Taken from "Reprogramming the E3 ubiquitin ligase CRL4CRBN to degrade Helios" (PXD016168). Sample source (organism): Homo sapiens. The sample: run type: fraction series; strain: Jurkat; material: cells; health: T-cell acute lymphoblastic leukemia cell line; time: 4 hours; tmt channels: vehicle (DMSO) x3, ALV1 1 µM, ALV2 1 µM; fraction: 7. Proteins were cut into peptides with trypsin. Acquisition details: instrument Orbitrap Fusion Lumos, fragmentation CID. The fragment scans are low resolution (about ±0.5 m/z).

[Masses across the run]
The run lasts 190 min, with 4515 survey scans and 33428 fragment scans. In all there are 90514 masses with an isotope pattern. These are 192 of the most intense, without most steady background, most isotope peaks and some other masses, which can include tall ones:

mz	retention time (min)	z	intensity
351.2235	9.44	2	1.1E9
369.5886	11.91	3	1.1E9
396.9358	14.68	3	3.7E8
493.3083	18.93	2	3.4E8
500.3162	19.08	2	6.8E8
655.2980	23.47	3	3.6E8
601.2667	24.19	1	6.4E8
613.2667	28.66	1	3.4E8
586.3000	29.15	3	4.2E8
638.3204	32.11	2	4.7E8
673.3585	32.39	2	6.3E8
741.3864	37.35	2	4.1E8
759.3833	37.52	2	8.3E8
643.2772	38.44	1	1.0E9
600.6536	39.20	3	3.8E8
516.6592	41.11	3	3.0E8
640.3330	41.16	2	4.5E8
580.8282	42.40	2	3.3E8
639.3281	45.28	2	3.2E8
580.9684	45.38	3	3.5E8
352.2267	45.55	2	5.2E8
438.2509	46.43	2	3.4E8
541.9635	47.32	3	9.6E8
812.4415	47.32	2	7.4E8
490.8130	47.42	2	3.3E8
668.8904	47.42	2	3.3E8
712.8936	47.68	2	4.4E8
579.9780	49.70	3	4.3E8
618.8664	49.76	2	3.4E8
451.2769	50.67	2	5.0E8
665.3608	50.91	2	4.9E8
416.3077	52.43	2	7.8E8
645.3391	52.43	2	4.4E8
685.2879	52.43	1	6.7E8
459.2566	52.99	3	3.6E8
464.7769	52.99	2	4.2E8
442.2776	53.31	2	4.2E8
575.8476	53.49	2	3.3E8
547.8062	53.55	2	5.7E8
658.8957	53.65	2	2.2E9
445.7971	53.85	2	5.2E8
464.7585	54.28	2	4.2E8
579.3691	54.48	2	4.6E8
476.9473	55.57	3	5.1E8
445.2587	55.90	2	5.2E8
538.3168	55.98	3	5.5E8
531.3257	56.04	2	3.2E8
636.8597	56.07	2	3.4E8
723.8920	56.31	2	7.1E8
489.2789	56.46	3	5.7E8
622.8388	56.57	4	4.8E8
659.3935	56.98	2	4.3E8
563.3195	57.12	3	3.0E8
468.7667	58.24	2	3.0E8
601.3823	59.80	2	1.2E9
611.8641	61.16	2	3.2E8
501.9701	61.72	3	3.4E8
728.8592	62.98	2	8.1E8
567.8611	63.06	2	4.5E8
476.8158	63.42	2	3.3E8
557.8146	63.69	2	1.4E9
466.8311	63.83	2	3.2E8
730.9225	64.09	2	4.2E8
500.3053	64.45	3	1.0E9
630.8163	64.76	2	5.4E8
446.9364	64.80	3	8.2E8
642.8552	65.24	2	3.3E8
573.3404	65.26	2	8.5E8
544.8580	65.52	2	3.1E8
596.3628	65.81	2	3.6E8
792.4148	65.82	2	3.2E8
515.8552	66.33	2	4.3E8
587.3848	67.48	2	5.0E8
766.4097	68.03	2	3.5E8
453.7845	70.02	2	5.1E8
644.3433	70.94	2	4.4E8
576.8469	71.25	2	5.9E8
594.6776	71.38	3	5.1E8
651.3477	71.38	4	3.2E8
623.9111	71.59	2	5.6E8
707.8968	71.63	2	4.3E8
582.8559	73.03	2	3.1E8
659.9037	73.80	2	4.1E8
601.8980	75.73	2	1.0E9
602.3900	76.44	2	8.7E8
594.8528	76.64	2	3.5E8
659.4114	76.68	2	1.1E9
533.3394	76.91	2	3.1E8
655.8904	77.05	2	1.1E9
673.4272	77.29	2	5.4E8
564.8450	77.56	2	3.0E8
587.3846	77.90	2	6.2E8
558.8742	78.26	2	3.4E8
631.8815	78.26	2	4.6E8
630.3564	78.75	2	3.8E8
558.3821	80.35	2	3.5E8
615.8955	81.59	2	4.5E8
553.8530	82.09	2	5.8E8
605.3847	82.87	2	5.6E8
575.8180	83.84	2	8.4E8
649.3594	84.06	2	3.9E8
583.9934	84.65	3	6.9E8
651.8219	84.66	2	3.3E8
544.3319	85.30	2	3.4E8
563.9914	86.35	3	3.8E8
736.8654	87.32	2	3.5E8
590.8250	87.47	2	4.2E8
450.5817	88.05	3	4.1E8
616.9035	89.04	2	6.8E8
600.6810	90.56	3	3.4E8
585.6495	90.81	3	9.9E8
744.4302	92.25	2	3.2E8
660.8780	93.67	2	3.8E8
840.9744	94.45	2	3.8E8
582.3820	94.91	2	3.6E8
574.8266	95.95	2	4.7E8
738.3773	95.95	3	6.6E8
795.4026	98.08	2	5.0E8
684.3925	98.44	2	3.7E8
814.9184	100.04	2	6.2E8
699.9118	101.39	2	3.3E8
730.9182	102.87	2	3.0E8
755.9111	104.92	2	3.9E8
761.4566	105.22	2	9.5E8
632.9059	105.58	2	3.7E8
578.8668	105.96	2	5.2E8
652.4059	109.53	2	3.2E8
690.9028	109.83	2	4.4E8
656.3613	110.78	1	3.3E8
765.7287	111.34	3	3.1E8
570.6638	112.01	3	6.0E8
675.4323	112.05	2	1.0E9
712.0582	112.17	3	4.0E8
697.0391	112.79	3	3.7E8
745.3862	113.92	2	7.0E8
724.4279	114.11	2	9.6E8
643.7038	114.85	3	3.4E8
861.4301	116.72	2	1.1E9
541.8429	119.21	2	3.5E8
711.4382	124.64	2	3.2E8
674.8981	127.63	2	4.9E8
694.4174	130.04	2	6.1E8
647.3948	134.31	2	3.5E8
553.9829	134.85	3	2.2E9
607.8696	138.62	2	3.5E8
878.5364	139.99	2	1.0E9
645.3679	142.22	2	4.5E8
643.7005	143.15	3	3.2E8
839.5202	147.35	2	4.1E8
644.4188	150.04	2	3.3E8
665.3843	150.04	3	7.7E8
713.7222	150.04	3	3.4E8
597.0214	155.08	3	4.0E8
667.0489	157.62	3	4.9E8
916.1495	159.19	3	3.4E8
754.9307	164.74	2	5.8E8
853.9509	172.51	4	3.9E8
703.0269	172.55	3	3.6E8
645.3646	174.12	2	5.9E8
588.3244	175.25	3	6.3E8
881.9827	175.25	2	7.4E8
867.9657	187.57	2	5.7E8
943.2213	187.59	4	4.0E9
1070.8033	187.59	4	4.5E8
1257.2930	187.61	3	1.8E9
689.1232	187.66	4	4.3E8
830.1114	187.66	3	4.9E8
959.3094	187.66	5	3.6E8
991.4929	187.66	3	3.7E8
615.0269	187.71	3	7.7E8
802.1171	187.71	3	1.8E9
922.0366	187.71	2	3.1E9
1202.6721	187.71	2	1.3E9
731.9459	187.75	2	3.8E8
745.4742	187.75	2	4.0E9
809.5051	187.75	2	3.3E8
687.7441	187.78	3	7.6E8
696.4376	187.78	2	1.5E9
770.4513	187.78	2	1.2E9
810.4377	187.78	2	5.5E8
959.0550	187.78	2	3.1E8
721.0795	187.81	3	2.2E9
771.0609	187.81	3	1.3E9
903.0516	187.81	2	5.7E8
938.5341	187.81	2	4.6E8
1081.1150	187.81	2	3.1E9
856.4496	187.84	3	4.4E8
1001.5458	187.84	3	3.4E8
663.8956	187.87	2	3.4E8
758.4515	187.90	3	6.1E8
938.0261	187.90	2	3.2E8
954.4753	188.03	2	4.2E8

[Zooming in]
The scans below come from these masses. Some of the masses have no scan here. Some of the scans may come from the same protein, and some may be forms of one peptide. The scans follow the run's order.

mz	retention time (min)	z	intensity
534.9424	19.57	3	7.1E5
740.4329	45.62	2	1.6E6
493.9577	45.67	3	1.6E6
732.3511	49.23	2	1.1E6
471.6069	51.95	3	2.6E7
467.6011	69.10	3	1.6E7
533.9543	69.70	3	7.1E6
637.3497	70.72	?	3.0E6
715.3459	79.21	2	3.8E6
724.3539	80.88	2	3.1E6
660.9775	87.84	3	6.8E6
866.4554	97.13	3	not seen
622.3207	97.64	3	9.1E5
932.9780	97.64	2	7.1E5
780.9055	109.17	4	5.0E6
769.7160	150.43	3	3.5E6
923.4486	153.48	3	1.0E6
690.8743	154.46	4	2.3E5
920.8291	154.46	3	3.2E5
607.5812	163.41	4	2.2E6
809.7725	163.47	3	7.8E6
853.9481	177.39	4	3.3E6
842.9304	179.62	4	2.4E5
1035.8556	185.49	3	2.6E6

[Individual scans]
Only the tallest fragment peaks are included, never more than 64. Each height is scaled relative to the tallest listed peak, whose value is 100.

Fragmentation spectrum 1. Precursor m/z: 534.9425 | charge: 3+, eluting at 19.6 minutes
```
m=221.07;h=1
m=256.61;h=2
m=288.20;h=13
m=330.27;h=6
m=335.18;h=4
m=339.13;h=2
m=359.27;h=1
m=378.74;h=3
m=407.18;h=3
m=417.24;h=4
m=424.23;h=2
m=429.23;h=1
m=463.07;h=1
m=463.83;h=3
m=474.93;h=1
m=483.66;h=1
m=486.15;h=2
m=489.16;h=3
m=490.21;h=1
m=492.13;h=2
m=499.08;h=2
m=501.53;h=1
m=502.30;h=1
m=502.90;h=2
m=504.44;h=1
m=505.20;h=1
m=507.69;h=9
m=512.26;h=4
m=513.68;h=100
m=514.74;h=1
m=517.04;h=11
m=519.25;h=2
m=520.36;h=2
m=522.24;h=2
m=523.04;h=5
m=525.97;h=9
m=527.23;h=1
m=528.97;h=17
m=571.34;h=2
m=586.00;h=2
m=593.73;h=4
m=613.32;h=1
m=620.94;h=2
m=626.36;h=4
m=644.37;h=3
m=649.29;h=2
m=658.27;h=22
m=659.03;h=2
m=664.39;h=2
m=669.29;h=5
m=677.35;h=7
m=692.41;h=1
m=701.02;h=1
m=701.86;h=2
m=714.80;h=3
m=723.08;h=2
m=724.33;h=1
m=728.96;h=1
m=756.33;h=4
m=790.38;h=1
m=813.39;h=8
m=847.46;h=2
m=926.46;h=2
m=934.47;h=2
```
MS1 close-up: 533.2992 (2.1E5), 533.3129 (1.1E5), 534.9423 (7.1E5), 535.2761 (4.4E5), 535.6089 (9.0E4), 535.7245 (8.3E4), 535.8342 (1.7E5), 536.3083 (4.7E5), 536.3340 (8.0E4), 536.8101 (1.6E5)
Ions assigned:
288.20 → y_2
417.24 → y_3
669.29 → y_5
335.18 → y_5++
756.33 → y_6
378.74 → y_6++
813.39 → y_7
407.18 → y_7++
926.46 → y_8
463.83 → y_8++
677.35 → b_4
847.46 → b_6
593.73 → b_9++
658.27 → b_10++
714.80 → b_11++
512.26 → b_3-H2O
330.27 → a_1
Best hit: [TMT6plex]-QATM[Oxidation]LGSHDELR
Confidence in the match: 0.99
Other contenders: none

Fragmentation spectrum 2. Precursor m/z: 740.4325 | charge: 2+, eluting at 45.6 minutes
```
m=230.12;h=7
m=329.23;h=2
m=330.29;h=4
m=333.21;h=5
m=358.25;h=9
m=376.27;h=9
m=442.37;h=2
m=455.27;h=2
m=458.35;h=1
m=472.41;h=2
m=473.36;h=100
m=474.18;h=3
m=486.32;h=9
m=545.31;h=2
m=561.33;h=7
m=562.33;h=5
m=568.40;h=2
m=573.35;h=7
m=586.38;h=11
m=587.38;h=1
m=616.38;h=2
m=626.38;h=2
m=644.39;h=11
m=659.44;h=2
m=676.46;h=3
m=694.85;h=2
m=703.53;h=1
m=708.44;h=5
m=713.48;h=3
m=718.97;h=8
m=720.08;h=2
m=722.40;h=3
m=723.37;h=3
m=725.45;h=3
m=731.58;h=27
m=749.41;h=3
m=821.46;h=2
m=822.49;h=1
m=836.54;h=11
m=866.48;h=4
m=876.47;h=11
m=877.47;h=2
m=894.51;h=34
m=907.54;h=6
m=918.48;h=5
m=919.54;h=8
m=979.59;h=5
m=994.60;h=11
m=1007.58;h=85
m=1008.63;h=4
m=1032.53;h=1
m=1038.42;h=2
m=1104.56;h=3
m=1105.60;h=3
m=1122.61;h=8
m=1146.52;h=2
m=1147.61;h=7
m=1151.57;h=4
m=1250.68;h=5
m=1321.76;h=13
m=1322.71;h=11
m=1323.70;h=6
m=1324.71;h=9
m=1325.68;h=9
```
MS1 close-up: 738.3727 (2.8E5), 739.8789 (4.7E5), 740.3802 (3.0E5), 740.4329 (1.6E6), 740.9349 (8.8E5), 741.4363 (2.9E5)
Ions assigned:
376.27 → y_1
473.36 → y_2
586.38 → y_3
749.41 → y_4
836.54 → y_5
907.54 → y_6
994.60 → y_7
1122.61 → y_8
358.25 → b_1
486.32 → b_2
573.35 → b_3
644.39 → b_4
894.51 → b_6
1007.58 → b_7
1104.56 → b_8
568.40 → y_3-H2O
1105.60 → y_8-NH3
626.38 → b_4-H2O
713.48 → b_5-H2O
876.47 → b_6-H2O
330.29 → a_1
458.35 → a_2
545.31 → a_3
616.38 → a_4
866.48 → a_6
979.59 → a_7
731.58 → prec-H2O++
474.18 → y_2 13C
587.38 → y_3 13C
1008.63 → b_7 13C
Best hit: [TMT6plex]-QQSASYIPK[TMT6plex]
Confidence in the match: 0.99
Other contenders: none

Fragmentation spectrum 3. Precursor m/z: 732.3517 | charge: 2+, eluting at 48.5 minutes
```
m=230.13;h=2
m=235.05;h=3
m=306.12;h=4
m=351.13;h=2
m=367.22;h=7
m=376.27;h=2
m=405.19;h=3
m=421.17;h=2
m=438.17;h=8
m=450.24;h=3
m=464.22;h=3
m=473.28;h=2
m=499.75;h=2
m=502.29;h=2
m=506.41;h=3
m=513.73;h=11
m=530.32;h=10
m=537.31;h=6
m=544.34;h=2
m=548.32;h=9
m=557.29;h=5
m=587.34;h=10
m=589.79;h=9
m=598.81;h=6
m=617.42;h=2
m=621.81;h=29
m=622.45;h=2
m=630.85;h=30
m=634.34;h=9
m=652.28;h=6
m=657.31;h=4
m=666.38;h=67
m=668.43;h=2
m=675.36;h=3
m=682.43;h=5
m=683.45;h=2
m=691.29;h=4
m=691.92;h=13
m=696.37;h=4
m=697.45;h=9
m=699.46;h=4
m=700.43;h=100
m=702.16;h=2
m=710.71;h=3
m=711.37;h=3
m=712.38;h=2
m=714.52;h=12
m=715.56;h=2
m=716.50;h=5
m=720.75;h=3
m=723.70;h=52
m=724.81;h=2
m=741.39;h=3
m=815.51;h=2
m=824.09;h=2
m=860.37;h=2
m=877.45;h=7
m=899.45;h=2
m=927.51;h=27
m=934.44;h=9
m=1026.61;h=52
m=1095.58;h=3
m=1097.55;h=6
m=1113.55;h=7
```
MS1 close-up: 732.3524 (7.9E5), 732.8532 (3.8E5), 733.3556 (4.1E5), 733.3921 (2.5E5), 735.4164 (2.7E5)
Ions assigned:
351.13 → y_3
438.17 → y_4
537.31 → y_5
877.45 → y_8
934.44 → y_9
1097.55 → y_10
367.22 → b_1
530.32 → b_2
587.34 → b_3
741.39 → b_5
927.51 → b_6
1026.61 → b_7
513.73 → b_7++
1113.55 → b_8
630.85 → b_9++
421.17 → y_4-NH3
1095.58 → b_8-H2O
548.32 → b_8-H2O++
621.81 → b_9-H2O++
502.29 → a_2
666.38 → b_4-H2O or b_10++
723.70 → prec-H2O++
Best hit: [TMT6plex]-HYGPGWVSM[Oxidation]AN
Confidence in the match: 0.99
Other contenders: none

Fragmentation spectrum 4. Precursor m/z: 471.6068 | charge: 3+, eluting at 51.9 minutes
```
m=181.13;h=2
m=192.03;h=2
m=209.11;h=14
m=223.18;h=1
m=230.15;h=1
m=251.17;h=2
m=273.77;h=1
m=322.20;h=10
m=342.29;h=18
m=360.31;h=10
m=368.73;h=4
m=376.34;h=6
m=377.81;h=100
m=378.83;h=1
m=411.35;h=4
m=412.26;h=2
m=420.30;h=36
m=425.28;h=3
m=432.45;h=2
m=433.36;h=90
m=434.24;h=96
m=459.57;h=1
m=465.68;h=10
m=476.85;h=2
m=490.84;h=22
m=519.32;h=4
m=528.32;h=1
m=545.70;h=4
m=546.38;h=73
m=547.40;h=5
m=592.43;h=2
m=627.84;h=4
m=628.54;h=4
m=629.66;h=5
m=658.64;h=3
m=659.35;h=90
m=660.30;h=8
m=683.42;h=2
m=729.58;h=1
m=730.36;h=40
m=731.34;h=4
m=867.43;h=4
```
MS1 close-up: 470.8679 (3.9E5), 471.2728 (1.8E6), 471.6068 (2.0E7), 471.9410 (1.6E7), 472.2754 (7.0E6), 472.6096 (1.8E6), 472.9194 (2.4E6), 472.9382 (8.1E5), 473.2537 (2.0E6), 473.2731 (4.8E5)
Ions assigned:
376.34 → y_1
433.36 → y_2
546.38 → y_3
683.42 → y_4
342.29 → y_4++
377.81 → y_5++
209.11 → b_1++
659.35 → b_3
730.36 → b_4
867.43 → b_5
434.24 → b_5++
519.32 → b_7++
425.28 → b_5-H2O++
465.68 → prec-H2O+++
547.40 → y_3 13C
660.30 → b_3 13C
731.34 → b_4 13C
Best hit: [TMT6plex]-WQDAHLGK[TMT6plex]
Confidence in the match: 0.99
Other contenders: none

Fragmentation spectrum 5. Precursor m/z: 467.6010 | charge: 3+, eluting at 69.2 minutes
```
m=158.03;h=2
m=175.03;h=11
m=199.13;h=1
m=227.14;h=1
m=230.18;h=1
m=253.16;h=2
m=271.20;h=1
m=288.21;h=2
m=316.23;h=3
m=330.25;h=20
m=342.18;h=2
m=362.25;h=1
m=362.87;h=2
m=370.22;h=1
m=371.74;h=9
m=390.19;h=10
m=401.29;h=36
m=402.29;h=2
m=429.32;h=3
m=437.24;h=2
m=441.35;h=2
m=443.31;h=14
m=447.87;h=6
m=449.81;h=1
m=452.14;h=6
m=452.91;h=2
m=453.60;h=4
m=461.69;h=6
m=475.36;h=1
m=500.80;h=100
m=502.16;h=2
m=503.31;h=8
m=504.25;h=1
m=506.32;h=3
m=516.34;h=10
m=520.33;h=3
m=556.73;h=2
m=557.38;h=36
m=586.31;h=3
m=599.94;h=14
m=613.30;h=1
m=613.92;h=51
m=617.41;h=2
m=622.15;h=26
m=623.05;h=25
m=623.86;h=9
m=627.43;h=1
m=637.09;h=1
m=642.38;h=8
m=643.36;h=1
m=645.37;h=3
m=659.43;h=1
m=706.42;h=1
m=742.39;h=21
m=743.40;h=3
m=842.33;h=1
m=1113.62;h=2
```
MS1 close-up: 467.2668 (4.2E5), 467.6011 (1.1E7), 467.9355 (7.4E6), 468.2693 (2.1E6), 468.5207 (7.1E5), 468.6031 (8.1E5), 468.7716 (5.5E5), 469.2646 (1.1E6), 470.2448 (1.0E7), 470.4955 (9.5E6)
Ions assigned:
175.03 → y_1
401.29 → y_3
516.34 → y_4
645.37 → y_5
742.39 → y_6
371.74 → y_6++
506.32 → y_8++
390.19 → b_1
503.31 → b_2
330.25 → b_3++
443.31 → b_5++
500.80 → b_6++
1113.62 → b_7
557.38 → b_7++
613.92 → b_8++
158.03 → y_1-NH3
642.38 → b_3-NH3
461.69 → prec-H2O+++
402.29 → y_3 13C
504.25 → b_2 13C
643.36 → b_3-NH3 13C
743.40 → y_6 13C
Best hit: [TMT6plex]-C[Carbamidomethyl]LRPEDILR
Confidence in the match: 0.99
Other contenders: none

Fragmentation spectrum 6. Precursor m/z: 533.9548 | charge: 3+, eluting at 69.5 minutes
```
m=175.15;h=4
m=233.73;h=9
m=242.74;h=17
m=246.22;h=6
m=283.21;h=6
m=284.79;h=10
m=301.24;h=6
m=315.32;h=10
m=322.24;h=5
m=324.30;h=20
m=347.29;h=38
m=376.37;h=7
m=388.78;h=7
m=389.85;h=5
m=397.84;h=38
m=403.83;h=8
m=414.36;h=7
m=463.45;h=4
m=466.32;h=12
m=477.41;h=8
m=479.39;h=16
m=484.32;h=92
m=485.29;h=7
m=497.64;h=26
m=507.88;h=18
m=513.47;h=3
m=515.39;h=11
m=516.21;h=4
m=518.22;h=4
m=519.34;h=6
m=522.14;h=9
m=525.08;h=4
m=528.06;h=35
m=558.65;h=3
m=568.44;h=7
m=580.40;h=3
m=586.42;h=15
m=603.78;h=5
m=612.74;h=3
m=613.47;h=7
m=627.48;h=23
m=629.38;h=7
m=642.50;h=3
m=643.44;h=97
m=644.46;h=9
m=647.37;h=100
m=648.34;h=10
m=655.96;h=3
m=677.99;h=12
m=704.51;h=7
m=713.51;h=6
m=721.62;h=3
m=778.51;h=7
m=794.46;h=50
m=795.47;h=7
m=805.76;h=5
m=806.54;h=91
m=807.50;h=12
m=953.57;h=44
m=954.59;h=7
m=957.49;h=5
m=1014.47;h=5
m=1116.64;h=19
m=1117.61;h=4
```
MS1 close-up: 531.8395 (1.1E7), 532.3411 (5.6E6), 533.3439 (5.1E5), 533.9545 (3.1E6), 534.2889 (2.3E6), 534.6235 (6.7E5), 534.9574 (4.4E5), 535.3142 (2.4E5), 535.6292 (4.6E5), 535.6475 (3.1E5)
Ions assigned:
175.15 → y_1
246.22 → y_2
347.29 → y_3
484.32 → y_4
242.74 → y_4++
647.37 → y_5
324.30 → y_5++
794.46 → y_6
397.84 → y_6++
957.49 → y_7
479.39 → y_7++
1014.47 → y_8
507.88 → y_8++
301.24 → b_1
414.36 → b_2
515.39 → b_3
586.42 → b_4
643.44 → b_5
806.54 → b_6
403.83 → b_6++
953.57 → b_7
477.41 → b_7++
1116.64 → b_8
627.48 → b_9++
677.99 → b_10++
713.51 → b_11++
466.32 → y_4-H2O
629.38 → y_5-H2O
388.78 → y_6-H2O++
568.44 → b_4-H2O
528.06 → prec-H2O+++
485.29 → y_4 13C
516.21 → b_3 13C
644.46 → b_5 13C
648.34 → y_5 13C
795.47 → y_6 13C
807.50 → b_6 13C
954.59 → b_7 13C
1117.61 → b_8 13C
Best hit: [TMT6plex]-AITAGYFYHTAR
Confidence in the match: 0.99
Other contenders: none

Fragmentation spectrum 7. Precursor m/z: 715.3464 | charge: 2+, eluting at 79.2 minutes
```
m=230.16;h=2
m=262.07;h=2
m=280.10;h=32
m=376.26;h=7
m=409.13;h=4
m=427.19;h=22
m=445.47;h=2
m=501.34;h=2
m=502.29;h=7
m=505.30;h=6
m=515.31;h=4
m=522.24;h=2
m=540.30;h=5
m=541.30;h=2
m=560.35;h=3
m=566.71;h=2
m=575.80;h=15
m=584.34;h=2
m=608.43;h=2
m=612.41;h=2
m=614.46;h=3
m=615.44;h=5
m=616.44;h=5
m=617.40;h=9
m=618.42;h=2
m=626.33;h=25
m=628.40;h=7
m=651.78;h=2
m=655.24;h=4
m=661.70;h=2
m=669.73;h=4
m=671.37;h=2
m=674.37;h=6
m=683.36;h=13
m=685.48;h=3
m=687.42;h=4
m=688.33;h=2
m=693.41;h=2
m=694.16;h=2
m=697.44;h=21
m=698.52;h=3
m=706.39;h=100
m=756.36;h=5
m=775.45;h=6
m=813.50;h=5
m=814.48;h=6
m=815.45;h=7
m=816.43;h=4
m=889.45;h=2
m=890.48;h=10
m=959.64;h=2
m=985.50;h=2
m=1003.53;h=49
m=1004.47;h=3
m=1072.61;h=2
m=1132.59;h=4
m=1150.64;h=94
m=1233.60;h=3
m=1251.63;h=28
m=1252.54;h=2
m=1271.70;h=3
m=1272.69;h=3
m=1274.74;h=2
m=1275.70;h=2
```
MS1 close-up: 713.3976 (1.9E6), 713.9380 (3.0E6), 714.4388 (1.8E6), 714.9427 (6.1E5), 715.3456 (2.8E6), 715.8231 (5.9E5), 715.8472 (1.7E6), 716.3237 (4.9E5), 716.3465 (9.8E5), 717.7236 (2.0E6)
Ions assigned:
280.10 → y_2
427.19 → y_3
540.30 → y_4
655.24 → y_5
756.36 → y_6
674.37 → b_5
775.45 → b_6
890.48 → b_7
1003.53 → b_8
1150.64 → b_9
1251.63 → b_10
409.13 → y_3-H2O
1132.59 → b_9-H2O
1233.60 → b_10-H2O
706.39 → prec-H2O++
541.30 → y_4 13C
1004.47 → b_8 13C
1252.54 → b_10 13C
Best hit: [TMT6plex]-TGGTQTDLFTC[Carbamidomethyl]
Confidence in the match: 0.99
Other contenders: none

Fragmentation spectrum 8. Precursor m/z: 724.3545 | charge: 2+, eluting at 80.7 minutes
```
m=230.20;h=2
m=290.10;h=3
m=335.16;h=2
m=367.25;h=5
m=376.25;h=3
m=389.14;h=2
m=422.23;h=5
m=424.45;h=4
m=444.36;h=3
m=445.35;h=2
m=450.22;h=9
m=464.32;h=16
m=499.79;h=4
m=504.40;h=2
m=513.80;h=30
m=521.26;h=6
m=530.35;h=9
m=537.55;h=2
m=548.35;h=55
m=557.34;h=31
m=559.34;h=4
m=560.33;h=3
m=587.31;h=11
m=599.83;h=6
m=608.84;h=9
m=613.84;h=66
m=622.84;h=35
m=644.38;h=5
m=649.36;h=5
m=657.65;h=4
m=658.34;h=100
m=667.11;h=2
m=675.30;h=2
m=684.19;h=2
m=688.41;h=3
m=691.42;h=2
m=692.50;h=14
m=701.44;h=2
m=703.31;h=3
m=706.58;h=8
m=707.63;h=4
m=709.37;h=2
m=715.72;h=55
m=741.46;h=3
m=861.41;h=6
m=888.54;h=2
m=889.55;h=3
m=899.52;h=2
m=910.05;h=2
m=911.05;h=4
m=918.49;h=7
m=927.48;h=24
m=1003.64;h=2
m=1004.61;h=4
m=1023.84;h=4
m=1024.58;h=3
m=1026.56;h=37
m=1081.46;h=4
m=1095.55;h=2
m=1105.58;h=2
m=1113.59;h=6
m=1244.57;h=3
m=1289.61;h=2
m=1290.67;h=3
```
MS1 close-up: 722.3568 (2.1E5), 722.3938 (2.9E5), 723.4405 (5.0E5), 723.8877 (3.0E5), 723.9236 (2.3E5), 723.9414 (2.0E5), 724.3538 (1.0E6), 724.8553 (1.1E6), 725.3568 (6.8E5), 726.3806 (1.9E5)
Against scan 3, this peptide measures about 15.99 Da lighter. Shared peaks include scan 3's b_1, b_2, b_3, b_5, b_6, b_7, b_7++ and b_8. Shifted by that mass, divided by the ion's charge: that scan's b_9++ to 622.84, y_3 to 335.16, y_4 to 422.23, y_5 to 521.26, y_8 to 861.41.
Ions assigned:
335.16 → y_3
422.23 → y_4
521.26 → y_5
861.41 → y_8
918.49 → y_9
1081.46 → y_10
367.25 → b_1
530.35 → b_2
587.31 → b_3
741.46 → b_5
927.48 → b_6
464.32 → b_6++
1026.56 → b_7
513.80 → b_7++
1113.59 → b_8
557.34 → b_8++
1244.57 → b_9
622.84 → b_9++
658.34 → b_10++
1095.55 → b_8-H2O
548.35 → b_8-H2O++
613.84 → b_9-H2O++
559.34 → a_3
899.52 → a_6
715.72 → prec-H2O++
Best hit: [TMT6plex]-HYGPGWVSMAN
Confidence in the match: 0.99
Other contenders: none

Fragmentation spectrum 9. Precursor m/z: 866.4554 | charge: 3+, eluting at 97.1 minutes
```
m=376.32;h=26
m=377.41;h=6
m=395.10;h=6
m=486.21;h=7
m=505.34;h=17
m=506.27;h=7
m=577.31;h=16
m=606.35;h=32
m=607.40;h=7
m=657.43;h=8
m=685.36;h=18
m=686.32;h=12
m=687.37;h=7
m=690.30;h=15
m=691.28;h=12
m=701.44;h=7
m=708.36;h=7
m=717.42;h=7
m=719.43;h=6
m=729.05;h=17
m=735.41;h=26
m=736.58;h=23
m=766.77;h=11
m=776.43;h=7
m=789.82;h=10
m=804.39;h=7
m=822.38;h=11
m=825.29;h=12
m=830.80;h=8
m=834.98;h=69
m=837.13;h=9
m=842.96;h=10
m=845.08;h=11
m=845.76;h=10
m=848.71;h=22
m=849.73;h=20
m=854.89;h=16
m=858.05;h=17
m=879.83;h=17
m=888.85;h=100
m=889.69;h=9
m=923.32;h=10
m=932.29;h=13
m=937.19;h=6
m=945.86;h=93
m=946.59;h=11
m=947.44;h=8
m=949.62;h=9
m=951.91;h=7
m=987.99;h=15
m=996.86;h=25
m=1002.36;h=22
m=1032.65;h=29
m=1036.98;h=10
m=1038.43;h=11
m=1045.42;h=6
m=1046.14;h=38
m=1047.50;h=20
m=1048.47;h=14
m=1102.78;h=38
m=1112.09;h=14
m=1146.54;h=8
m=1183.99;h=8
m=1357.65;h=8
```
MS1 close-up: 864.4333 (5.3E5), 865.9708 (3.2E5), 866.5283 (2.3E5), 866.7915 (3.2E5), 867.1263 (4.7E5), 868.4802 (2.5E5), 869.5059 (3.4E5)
Ions assigned:
376.32 → y_1
505.34 → y_2
606.35 → y_3
735.41 → y_4
949.62 → y_6
776.43 → y_9++
888.85 → y_11++
945.86 → y_12++
1002.36 → y_13++
1183.99 → y_16++
842.96 → y_17+++
395.10 → b_3
708.36 → b_6
822.38 → b_7
1047.50 → b_9
825.29 → b_12++
932.29 → b_14++
996.86 → b_15++
717.42 → y_4-H2O
577.31 → b_5-H2O
690.30 → b_6-H2O
804.39 → b_7-H2O
987.99 → b_15-NH3++ or b_15-H2O++
377.41 → y_1 13C
506.27 → y_2 13C
607.40 → y_3 13C
1048.47 → b_9 13C
Best hit: AC[Carbamidomethyl]YLSINPQK[TMT6plex]DETLETEK[TMT6plex]
Confidence in the match: 0.99
Other contenders: none

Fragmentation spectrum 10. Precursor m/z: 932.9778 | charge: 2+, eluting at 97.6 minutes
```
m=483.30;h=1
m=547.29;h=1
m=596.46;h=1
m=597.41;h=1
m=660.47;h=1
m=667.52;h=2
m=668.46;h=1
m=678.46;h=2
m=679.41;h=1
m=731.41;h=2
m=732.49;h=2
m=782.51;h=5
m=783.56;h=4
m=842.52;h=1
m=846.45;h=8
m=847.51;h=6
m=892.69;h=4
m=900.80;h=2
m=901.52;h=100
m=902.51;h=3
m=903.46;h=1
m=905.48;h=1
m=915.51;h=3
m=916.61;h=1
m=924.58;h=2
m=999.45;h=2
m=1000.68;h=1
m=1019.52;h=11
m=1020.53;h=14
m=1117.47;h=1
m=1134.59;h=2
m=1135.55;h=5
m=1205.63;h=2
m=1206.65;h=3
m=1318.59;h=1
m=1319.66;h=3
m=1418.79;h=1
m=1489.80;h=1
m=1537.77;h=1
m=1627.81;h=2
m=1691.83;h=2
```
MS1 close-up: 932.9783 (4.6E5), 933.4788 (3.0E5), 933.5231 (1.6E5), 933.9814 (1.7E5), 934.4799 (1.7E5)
Ions assigned:
1019.52 → y_9
1205.63 → y_11
Best hit: [TMT6plex]-M[Oxidation]AVLAN[Deamidated]GVMNSLQDR
Confidence in the match: 0.90
Other contenders: none

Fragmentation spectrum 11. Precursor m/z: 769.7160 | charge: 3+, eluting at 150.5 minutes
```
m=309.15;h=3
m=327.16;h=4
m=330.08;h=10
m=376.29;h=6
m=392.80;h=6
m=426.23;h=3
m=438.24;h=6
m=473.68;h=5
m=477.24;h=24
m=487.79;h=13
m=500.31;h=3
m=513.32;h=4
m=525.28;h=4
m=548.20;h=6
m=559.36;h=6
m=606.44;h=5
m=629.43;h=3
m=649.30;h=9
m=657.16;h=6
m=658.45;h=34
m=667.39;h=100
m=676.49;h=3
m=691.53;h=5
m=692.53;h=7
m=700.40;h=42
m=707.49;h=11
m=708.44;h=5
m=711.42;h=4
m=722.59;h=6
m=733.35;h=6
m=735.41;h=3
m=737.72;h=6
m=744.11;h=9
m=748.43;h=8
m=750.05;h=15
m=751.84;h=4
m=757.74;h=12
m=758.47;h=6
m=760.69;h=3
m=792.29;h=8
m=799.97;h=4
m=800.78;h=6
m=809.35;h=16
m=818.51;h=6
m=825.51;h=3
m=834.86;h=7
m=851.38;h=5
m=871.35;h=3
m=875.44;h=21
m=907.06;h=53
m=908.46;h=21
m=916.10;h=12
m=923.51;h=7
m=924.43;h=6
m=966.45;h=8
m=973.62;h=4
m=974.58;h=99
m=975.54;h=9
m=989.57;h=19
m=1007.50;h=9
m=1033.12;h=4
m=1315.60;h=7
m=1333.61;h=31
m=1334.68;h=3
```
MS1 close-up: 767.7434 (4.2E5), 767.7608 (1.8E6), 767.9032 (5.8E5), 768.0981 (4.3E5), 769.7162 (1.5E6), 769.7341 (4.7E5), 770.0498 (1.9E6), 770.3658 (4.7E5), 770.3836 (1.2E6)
Ions assigned:
330.08 → y_3
477.24 → y_4
548.20 → y_5
649.30 → y_6
809.35 → y_7
908.46 → y_8
1007.50 → y_9
1333.61 → y_12
667.39 → y_12++
825.51 → y_15++
559.36 → b_3
658.45 → b_4
818.51 → b_5
875.44 → b_6
974.58 → b_7
487.79 → b_7++
700.40 → b_11++
750.05 → b_12++
1033.12 → b_17++
1315.60 → y_12-H2O
907.06 → b_15-H2O++
975.54 → b_7 13C
1334.68 → y_12 13C
Best hit: [TMT6plex]-TEVVC[Carbamidomethyl]GVPTQVVC[Carbamidomethyl]TAFSSH
Confidence in the match: 0.99
Other contenders: none

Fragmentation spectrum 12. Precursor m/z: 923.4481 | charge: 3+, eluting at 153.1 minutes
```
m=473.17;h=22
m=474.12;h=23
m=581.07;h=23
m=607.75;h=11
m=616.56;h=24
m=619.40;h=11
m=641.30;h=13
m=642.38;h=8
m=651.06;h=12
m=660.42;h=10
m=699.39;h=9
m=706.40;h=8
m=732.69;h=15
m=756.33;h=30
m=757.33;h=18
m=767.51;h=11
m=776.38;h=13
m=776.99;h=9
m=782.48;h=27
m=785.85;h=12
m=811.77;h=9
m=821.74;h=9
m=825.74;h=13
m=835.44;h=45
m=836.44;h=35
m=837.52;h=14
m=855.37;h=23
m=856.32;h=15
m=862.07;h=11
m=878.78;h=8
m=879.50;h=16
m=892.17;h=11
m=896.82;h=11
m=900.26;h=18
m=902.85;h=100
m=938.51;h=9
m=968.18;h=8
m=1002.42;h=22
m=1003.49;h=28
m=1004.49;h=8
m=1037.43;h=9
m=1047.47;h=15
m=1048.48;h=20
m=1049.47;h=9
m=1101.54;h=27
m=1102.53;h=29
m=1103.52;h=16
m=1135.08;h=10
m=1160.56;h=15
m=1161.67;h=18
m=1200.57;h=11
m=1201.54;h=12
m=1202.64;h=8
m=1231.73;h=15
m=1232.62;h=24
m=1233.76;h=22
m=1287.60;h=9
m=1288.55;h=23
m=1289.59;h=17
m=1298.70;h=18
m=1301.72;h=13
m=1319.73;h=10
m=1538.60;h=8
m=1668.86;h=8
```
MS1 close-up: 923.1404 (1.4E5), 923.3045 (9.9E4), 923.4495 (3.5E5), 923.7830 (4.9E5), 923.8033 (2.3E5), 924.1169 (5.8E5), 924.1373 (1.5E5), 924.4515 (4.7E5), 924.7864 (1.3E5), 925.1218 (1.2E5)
Ions assigned:
641.30 → y_5
756.33 → y_6
855.37 → y_7
1002.42 → y_8
1101.54 → y_9
1200.57 → y_10
1287.60 → y_11
619.40 → b_3
706.40 → b_4
835.44 → b_5
1047.47 → b_7
1160.56 → b_8
1231.73 → b_9
757.33 → y_6 13C
856.32 → y_7 13C
Best hit: [TMT6plex]-EFLSEPDLASYSVVM[Oxidation]VDEAHER
Confidence in the match: 0.99
Other contenders: none

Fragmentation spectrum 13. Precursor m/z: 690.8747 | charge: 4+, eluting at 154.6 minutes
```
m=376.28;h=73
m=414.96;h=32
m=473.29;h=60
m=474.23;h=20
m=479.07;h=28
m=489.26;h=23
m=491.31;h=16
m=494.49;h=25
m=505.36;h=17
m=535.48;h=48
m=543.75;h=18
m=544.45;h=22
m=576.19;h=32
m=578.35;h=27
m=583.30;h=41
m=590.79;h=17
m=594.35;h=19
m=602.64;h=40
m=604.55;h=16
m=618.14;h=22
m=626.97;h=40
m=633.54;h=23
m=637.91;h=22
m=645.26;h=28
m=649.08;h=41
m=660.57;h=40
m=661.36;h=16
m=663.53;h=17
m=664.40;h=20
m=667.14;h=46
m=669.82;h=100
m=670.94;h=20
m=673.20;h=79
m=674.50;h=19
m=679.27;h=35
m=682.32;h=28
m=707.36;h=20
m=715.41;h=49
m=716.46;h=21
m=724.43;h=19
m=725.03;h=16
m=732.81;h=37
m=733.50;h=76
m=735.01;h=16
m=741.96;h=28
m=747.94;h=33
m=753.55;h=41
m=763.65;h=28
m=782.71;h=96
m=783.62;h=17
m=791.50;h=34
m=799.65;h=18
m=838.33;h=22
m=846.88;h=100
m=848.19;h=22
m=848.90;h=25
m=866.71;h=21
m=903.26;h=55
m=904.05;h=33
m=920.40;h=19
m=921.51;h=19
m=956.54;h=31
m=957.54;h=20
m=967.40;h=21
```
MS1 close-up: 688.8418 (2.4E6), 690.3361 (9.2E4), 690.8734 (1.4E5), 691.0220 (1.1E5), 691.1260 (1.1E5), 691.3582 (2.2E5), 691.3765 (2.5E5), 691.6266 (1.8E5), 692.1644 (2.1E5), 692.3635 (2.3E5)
Ions assigned:
633.54 → y_10++
732.81 → y_12++
782.71 → y_13++
846.88 → y_14++
903.26 → y_15++
602.64 → y_15+++
715.41 → b_4
956.54 → b_6
716.46 → b_4 13C
957.54 → b_6 13C
Best hit: [TMT6plex]-QVEELQLQVQAQQQAWQALHR
Confidence in the match: 0.90
Other contenders: none

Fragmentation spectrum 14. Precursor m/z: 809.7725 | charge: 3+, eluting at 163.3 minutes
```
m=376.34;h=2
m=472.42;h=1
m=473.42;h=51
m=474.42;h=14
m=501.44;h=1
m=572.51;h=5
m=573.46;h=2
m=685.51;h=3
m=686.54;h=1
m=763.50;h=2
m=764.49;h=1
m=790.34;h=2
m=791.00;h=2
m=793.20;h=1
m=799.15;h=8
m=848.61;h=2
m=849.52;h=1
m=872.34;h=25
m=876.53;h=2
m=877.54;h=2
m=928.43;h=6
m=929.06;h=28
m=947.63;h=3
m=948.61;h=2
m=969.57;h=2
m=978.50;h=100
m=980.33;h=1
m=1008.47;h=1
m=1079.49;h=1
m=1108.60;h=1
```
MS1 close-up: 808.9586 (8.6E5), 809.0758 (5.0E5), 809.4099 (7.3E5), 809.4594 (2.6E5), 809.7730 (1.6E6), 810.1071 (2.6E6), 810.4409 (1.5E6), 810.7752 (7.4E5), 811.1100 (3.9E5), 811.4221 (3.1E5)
Ions assigned:
473.42 → y_2
572.51 → y_3
685.51 → y_4
763.50 → b_5
876.53 → b_6
947.63 → b_7
872.34 → b_13++
928.43 → b_14++
474.42 → y_2 13C
573.46 → y_3 13C
686.54 → y_4 13C
764.49 → b_5 13C
948.61 → b_7 13C
Best hit: [TMT6plex]-AEAYVLAC[Carbamidomethyl]TDQQYLVPK[TMT6plex]
Confidence in the match: 0.99
Other contenders: none

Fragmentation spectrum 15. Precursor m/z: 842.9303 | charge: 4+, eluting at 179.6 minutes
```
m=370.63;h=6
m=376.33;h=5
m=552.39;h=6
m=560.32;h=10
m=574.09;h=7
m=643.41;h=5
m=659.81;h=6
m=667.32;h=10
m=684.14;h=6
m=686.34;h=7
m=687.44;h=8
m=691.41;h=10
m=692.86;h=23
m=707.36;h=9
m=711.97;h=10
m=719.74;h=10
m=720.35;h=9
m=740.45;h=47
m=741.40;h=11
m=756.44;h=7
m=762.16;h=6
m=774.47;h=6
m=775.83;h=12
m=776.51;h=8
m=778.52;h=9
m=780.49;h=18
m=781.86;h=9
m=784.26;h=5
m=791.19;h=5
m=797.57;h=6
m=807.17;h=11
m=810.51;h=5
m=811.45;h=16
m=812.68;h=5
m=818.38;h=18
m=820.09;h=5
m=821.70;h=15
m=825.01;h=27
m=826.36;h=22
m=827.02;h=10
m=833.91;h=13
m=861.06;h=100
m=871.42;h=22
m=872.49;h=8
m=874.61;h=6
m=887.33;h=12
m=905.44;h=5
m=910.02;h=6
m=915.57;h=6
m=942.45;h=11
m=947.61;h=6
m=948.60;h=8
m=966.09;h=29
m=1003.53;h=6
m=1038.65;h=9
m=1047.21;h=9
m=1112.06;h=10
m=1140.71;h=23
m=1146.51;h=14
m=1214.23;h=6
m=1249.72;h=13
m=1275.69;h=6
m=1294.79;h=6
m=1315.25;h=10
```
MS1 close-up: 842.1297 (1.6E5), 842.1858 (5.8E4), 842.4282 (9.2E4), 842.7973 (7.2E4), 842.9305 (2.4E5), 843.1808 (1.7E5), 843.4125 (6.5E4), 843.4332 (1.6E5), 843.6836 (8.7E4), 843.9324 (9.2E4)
Ions assigned:
643.41 → y_5
740.45 → y_6
871.42 → y_7
942.45 → y_8
1146.51 → y_10
1275.69 → y_11
825.01 → y_14++
874.61 → y_15++
687.44 → b_5
915.57 → b_7
775.83 → b_14++
811.45 → b_15++
861.06 → b_16++
966.09 → b_18++
1112.06 → b_20++
1140.71 → b_21++
1214.23 → b_22++
1249.72 → b_23++
1315.25 → b_24++
1294.79 → b_12-H2O
1038.65 → b_19-H2O++
560.32 → a_4
719.74 → y_19+++ or y_12++
741.40 → y_6 13C
872.49 → y_7 13C
Best hit: [TMT6plex]-TTGVVLDSGD[Dehydrated]GVTHAVPIYEGFAMPHSIMR
Confidence in the match: 0.35
Other contenders: [TMT6plex]-TTGVVLDS[Dehydrated]GDGVTHAVPIYEGFAMPHSIMR 0.25; [TMT6plex]-TTGVVLDSGDGVT[Dehydrated]HAVPIYEGFAMPHSIMR 0.25
These differ only in where the modification sits.

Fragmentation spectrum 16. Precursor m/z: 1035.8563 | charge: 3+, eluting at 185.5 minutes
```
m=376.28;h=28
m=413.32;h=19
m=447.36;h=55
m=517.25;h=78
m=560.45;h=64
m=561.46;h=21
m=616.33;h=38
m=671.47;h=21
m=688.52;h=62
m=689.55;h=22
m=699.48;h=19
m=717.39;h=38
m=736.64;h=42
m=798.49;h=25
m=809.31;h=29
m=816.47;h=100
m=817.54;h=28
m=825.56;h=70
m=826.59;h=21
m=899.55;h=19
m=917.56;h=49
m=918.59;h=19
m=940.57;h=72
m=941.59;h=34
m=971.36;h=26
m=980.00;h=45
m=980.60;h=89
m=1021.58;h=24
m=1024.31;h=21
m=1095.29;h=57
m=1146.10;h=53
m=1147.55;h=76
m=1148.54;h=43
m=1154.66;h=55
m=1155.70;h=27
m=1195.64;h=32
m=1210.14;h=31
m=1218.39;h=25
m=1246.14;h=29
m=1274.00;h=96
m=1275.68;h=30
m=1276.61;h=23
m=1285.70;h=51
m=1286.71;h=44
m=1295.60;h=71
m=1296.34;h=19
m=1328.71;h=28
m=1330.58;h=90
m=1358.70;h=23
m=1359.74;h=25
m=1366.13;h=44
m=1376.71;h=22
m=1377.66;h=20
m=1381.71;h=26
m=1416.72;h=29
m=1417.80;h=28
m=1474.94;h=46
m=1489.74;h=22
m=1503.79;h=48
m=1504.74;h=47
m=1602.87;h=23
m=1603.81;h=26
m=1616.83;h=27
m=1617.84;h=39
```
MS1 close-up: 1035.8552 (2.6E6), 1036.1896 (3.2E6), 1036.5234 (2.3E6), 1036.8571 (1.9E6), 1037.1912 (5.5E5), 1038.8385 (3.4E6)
Ions assigned:
376.28 → y_1
447.36 → y_2
560.45 → y_3
688.52 → y_4
825.56 → y_5
413.32 → y_5++
940.57 → y_6
1154.66 → y_8
1285.70 → y_9
1416.72 → y_10
1503.79 → y_11
1616.83 → y_12
809.31 → y_12++
980.00 → y_16++
1095.29 → y_18++
1295.60 → y_22++
517.25 → b_3
616.33 → b_4
717.39 → b_5
816.47 → b_6
917.56 → b_7
1147.55 → b_9
1275.68 → b_11
1376.71 → b_12
1489.74 → b_13
1602.87 → b_14
1274.00 → b_22++
1330.58 → b_23++
1366.13 → b_24++
671.47 → y_4-NH3
1021.58 → y_7-H2O
699.48 → b_5-H2O
798.49 → b_6-H2O
899.55 → b_7-H2O
1358.70 → b_12-H2O
736.64 → b_13-H2O++
561.46 → y_3 13C
689.55 → y_4 13C
817.54 → b_6 13C
826.59 → y_5 13C
918.59 → b_7 13C
941.59 → y_6 13C
1148.54 → b_9 13C
1155.70 → y_8 13C
1276.61 → b_11 13C
1286.71 → y_9 13C
1377.66 → b_12 13C
1417.80 → y_10 13C
1504.74 → y_11 13C
1603.81 → b_14 13C
Best hit: [TMT6plex]-DGDVTVTN[Deamidated]DGATILSMMDVDHQIAK[TMT6plex]
Confidence in the match: 0.90
Other contenders: none

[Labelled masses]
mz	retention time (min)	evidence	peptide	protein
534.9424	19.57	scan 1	[TMT6plex]-QATM[Oxidation]LGSHDELR	POLR1A
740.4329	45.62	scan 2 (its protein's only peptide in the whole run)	[TMT6plex]-QQSASYIPK[TMT6plex]	LATS1 (rests on one peptide)
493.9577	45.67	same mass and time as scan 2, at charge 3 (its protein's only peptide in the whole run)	[TMT6plex]-QQSASYIPK[TMT6plex]	LATS1 (rests on one peptide)
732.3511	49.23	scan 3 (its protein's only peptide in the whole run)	[TMT6plex]-HYGPGWVSM[Oxidation]AN	PPIB (rests on one peptide)
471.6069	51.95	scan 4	[TMT6plex]-WQDAHLGK[TMT6plex]	POLR1A
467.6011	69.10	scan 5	[TMT6plex]-C[Carbamidomethyl]LRPEDILR	POLR1A
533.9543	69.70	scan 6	[TMT6plex]-AITAGYFYHTAR	DHX16
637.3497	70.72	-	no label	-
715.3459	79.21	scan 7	[TMT6plex]-TGGTQTDLFTC[Carbamidomethyl]	TCEA1 (or a close relative)
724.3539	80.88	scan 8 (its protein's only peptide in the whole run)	[TMT6plex]-HYGPGWVSMAN	PPIB (rests on one peptide)
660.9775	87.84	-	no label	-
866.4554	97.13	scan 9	AC[Carbamidomethyl]YLSINPQK[TMT6plex]DETLETEK[TMT6plex]	ACTR1A
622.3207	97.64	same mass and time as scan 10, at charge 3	[TMT6plex]-M[Oxidation]AVLAN[Deamidated]GVMNSLQDR	ARFGAP2
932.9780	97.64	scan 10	[TMT6plex]-M[Oxidation]AVLAN[Deamidated]GVMNSLQDR	ARFGAP2
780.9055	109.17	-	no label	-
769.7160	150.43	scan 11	[TMT6plex]-TEVVC[Carbamidomethyl]GVPTQVVC[Carbamidomethyl]TAFSSH	PSMG3
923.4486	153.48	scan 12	[TMT6plex]-EFLSEPDLASYSVVM[Oxidation]VDEAHER	DHX16
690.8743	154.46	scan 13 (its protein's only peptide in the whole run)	[TMT6plex]-QVEELQLQVQAQQQAWQALHR	PMF1 (rests on one peptide)
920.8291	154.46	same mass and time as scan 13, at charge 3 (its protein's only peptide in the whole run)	[TMT6plex]-QVEELQLQVQAQQQAWQALHR	PMF1 (rests on one peptide)
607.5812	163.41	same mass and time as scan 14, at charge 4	[TMT6plex]-AEAYVLAC[Carbamidomethyl]TDQQYLVPK[TMT6plex]	POLR1A
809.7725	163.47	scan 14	[TMT6plex]-AEAYVLAC[Carbamidomethyl]TDQQYLVPK[TMT6plex]	POLR1A
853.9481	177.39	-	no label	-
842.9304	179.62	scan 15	[TMT6plex]-TTGVVLDSGD[Dehydrated]GVTHAVPIYEGFAMPHSIMR (only a guess)	ACTR1A (or a close relative), if the peptide is right
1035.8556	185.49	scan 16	[TMT6plex]-DGDVTVTN[Deamidated]DGATILSMMDVDHQIAK[TMT6plex]	CCT5

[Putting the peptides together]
- Scans 1, 4, 5 and 14: 4 peptides of DNA-directed RNA polymerase I subunit RPA1 (POLR1A, O95602). These scans cover residues 606-622, 846-853, 1332-1340 and 1683-1694 of its 1720 residues.
- Scans 6 and 12: 2 peptides of Pre-mRNA-splicing factor ATP-dependent RNA helicase DHX16 (DHX16, O60231). These scans cover residues 504-525 and 942-953 of its 1041 residues.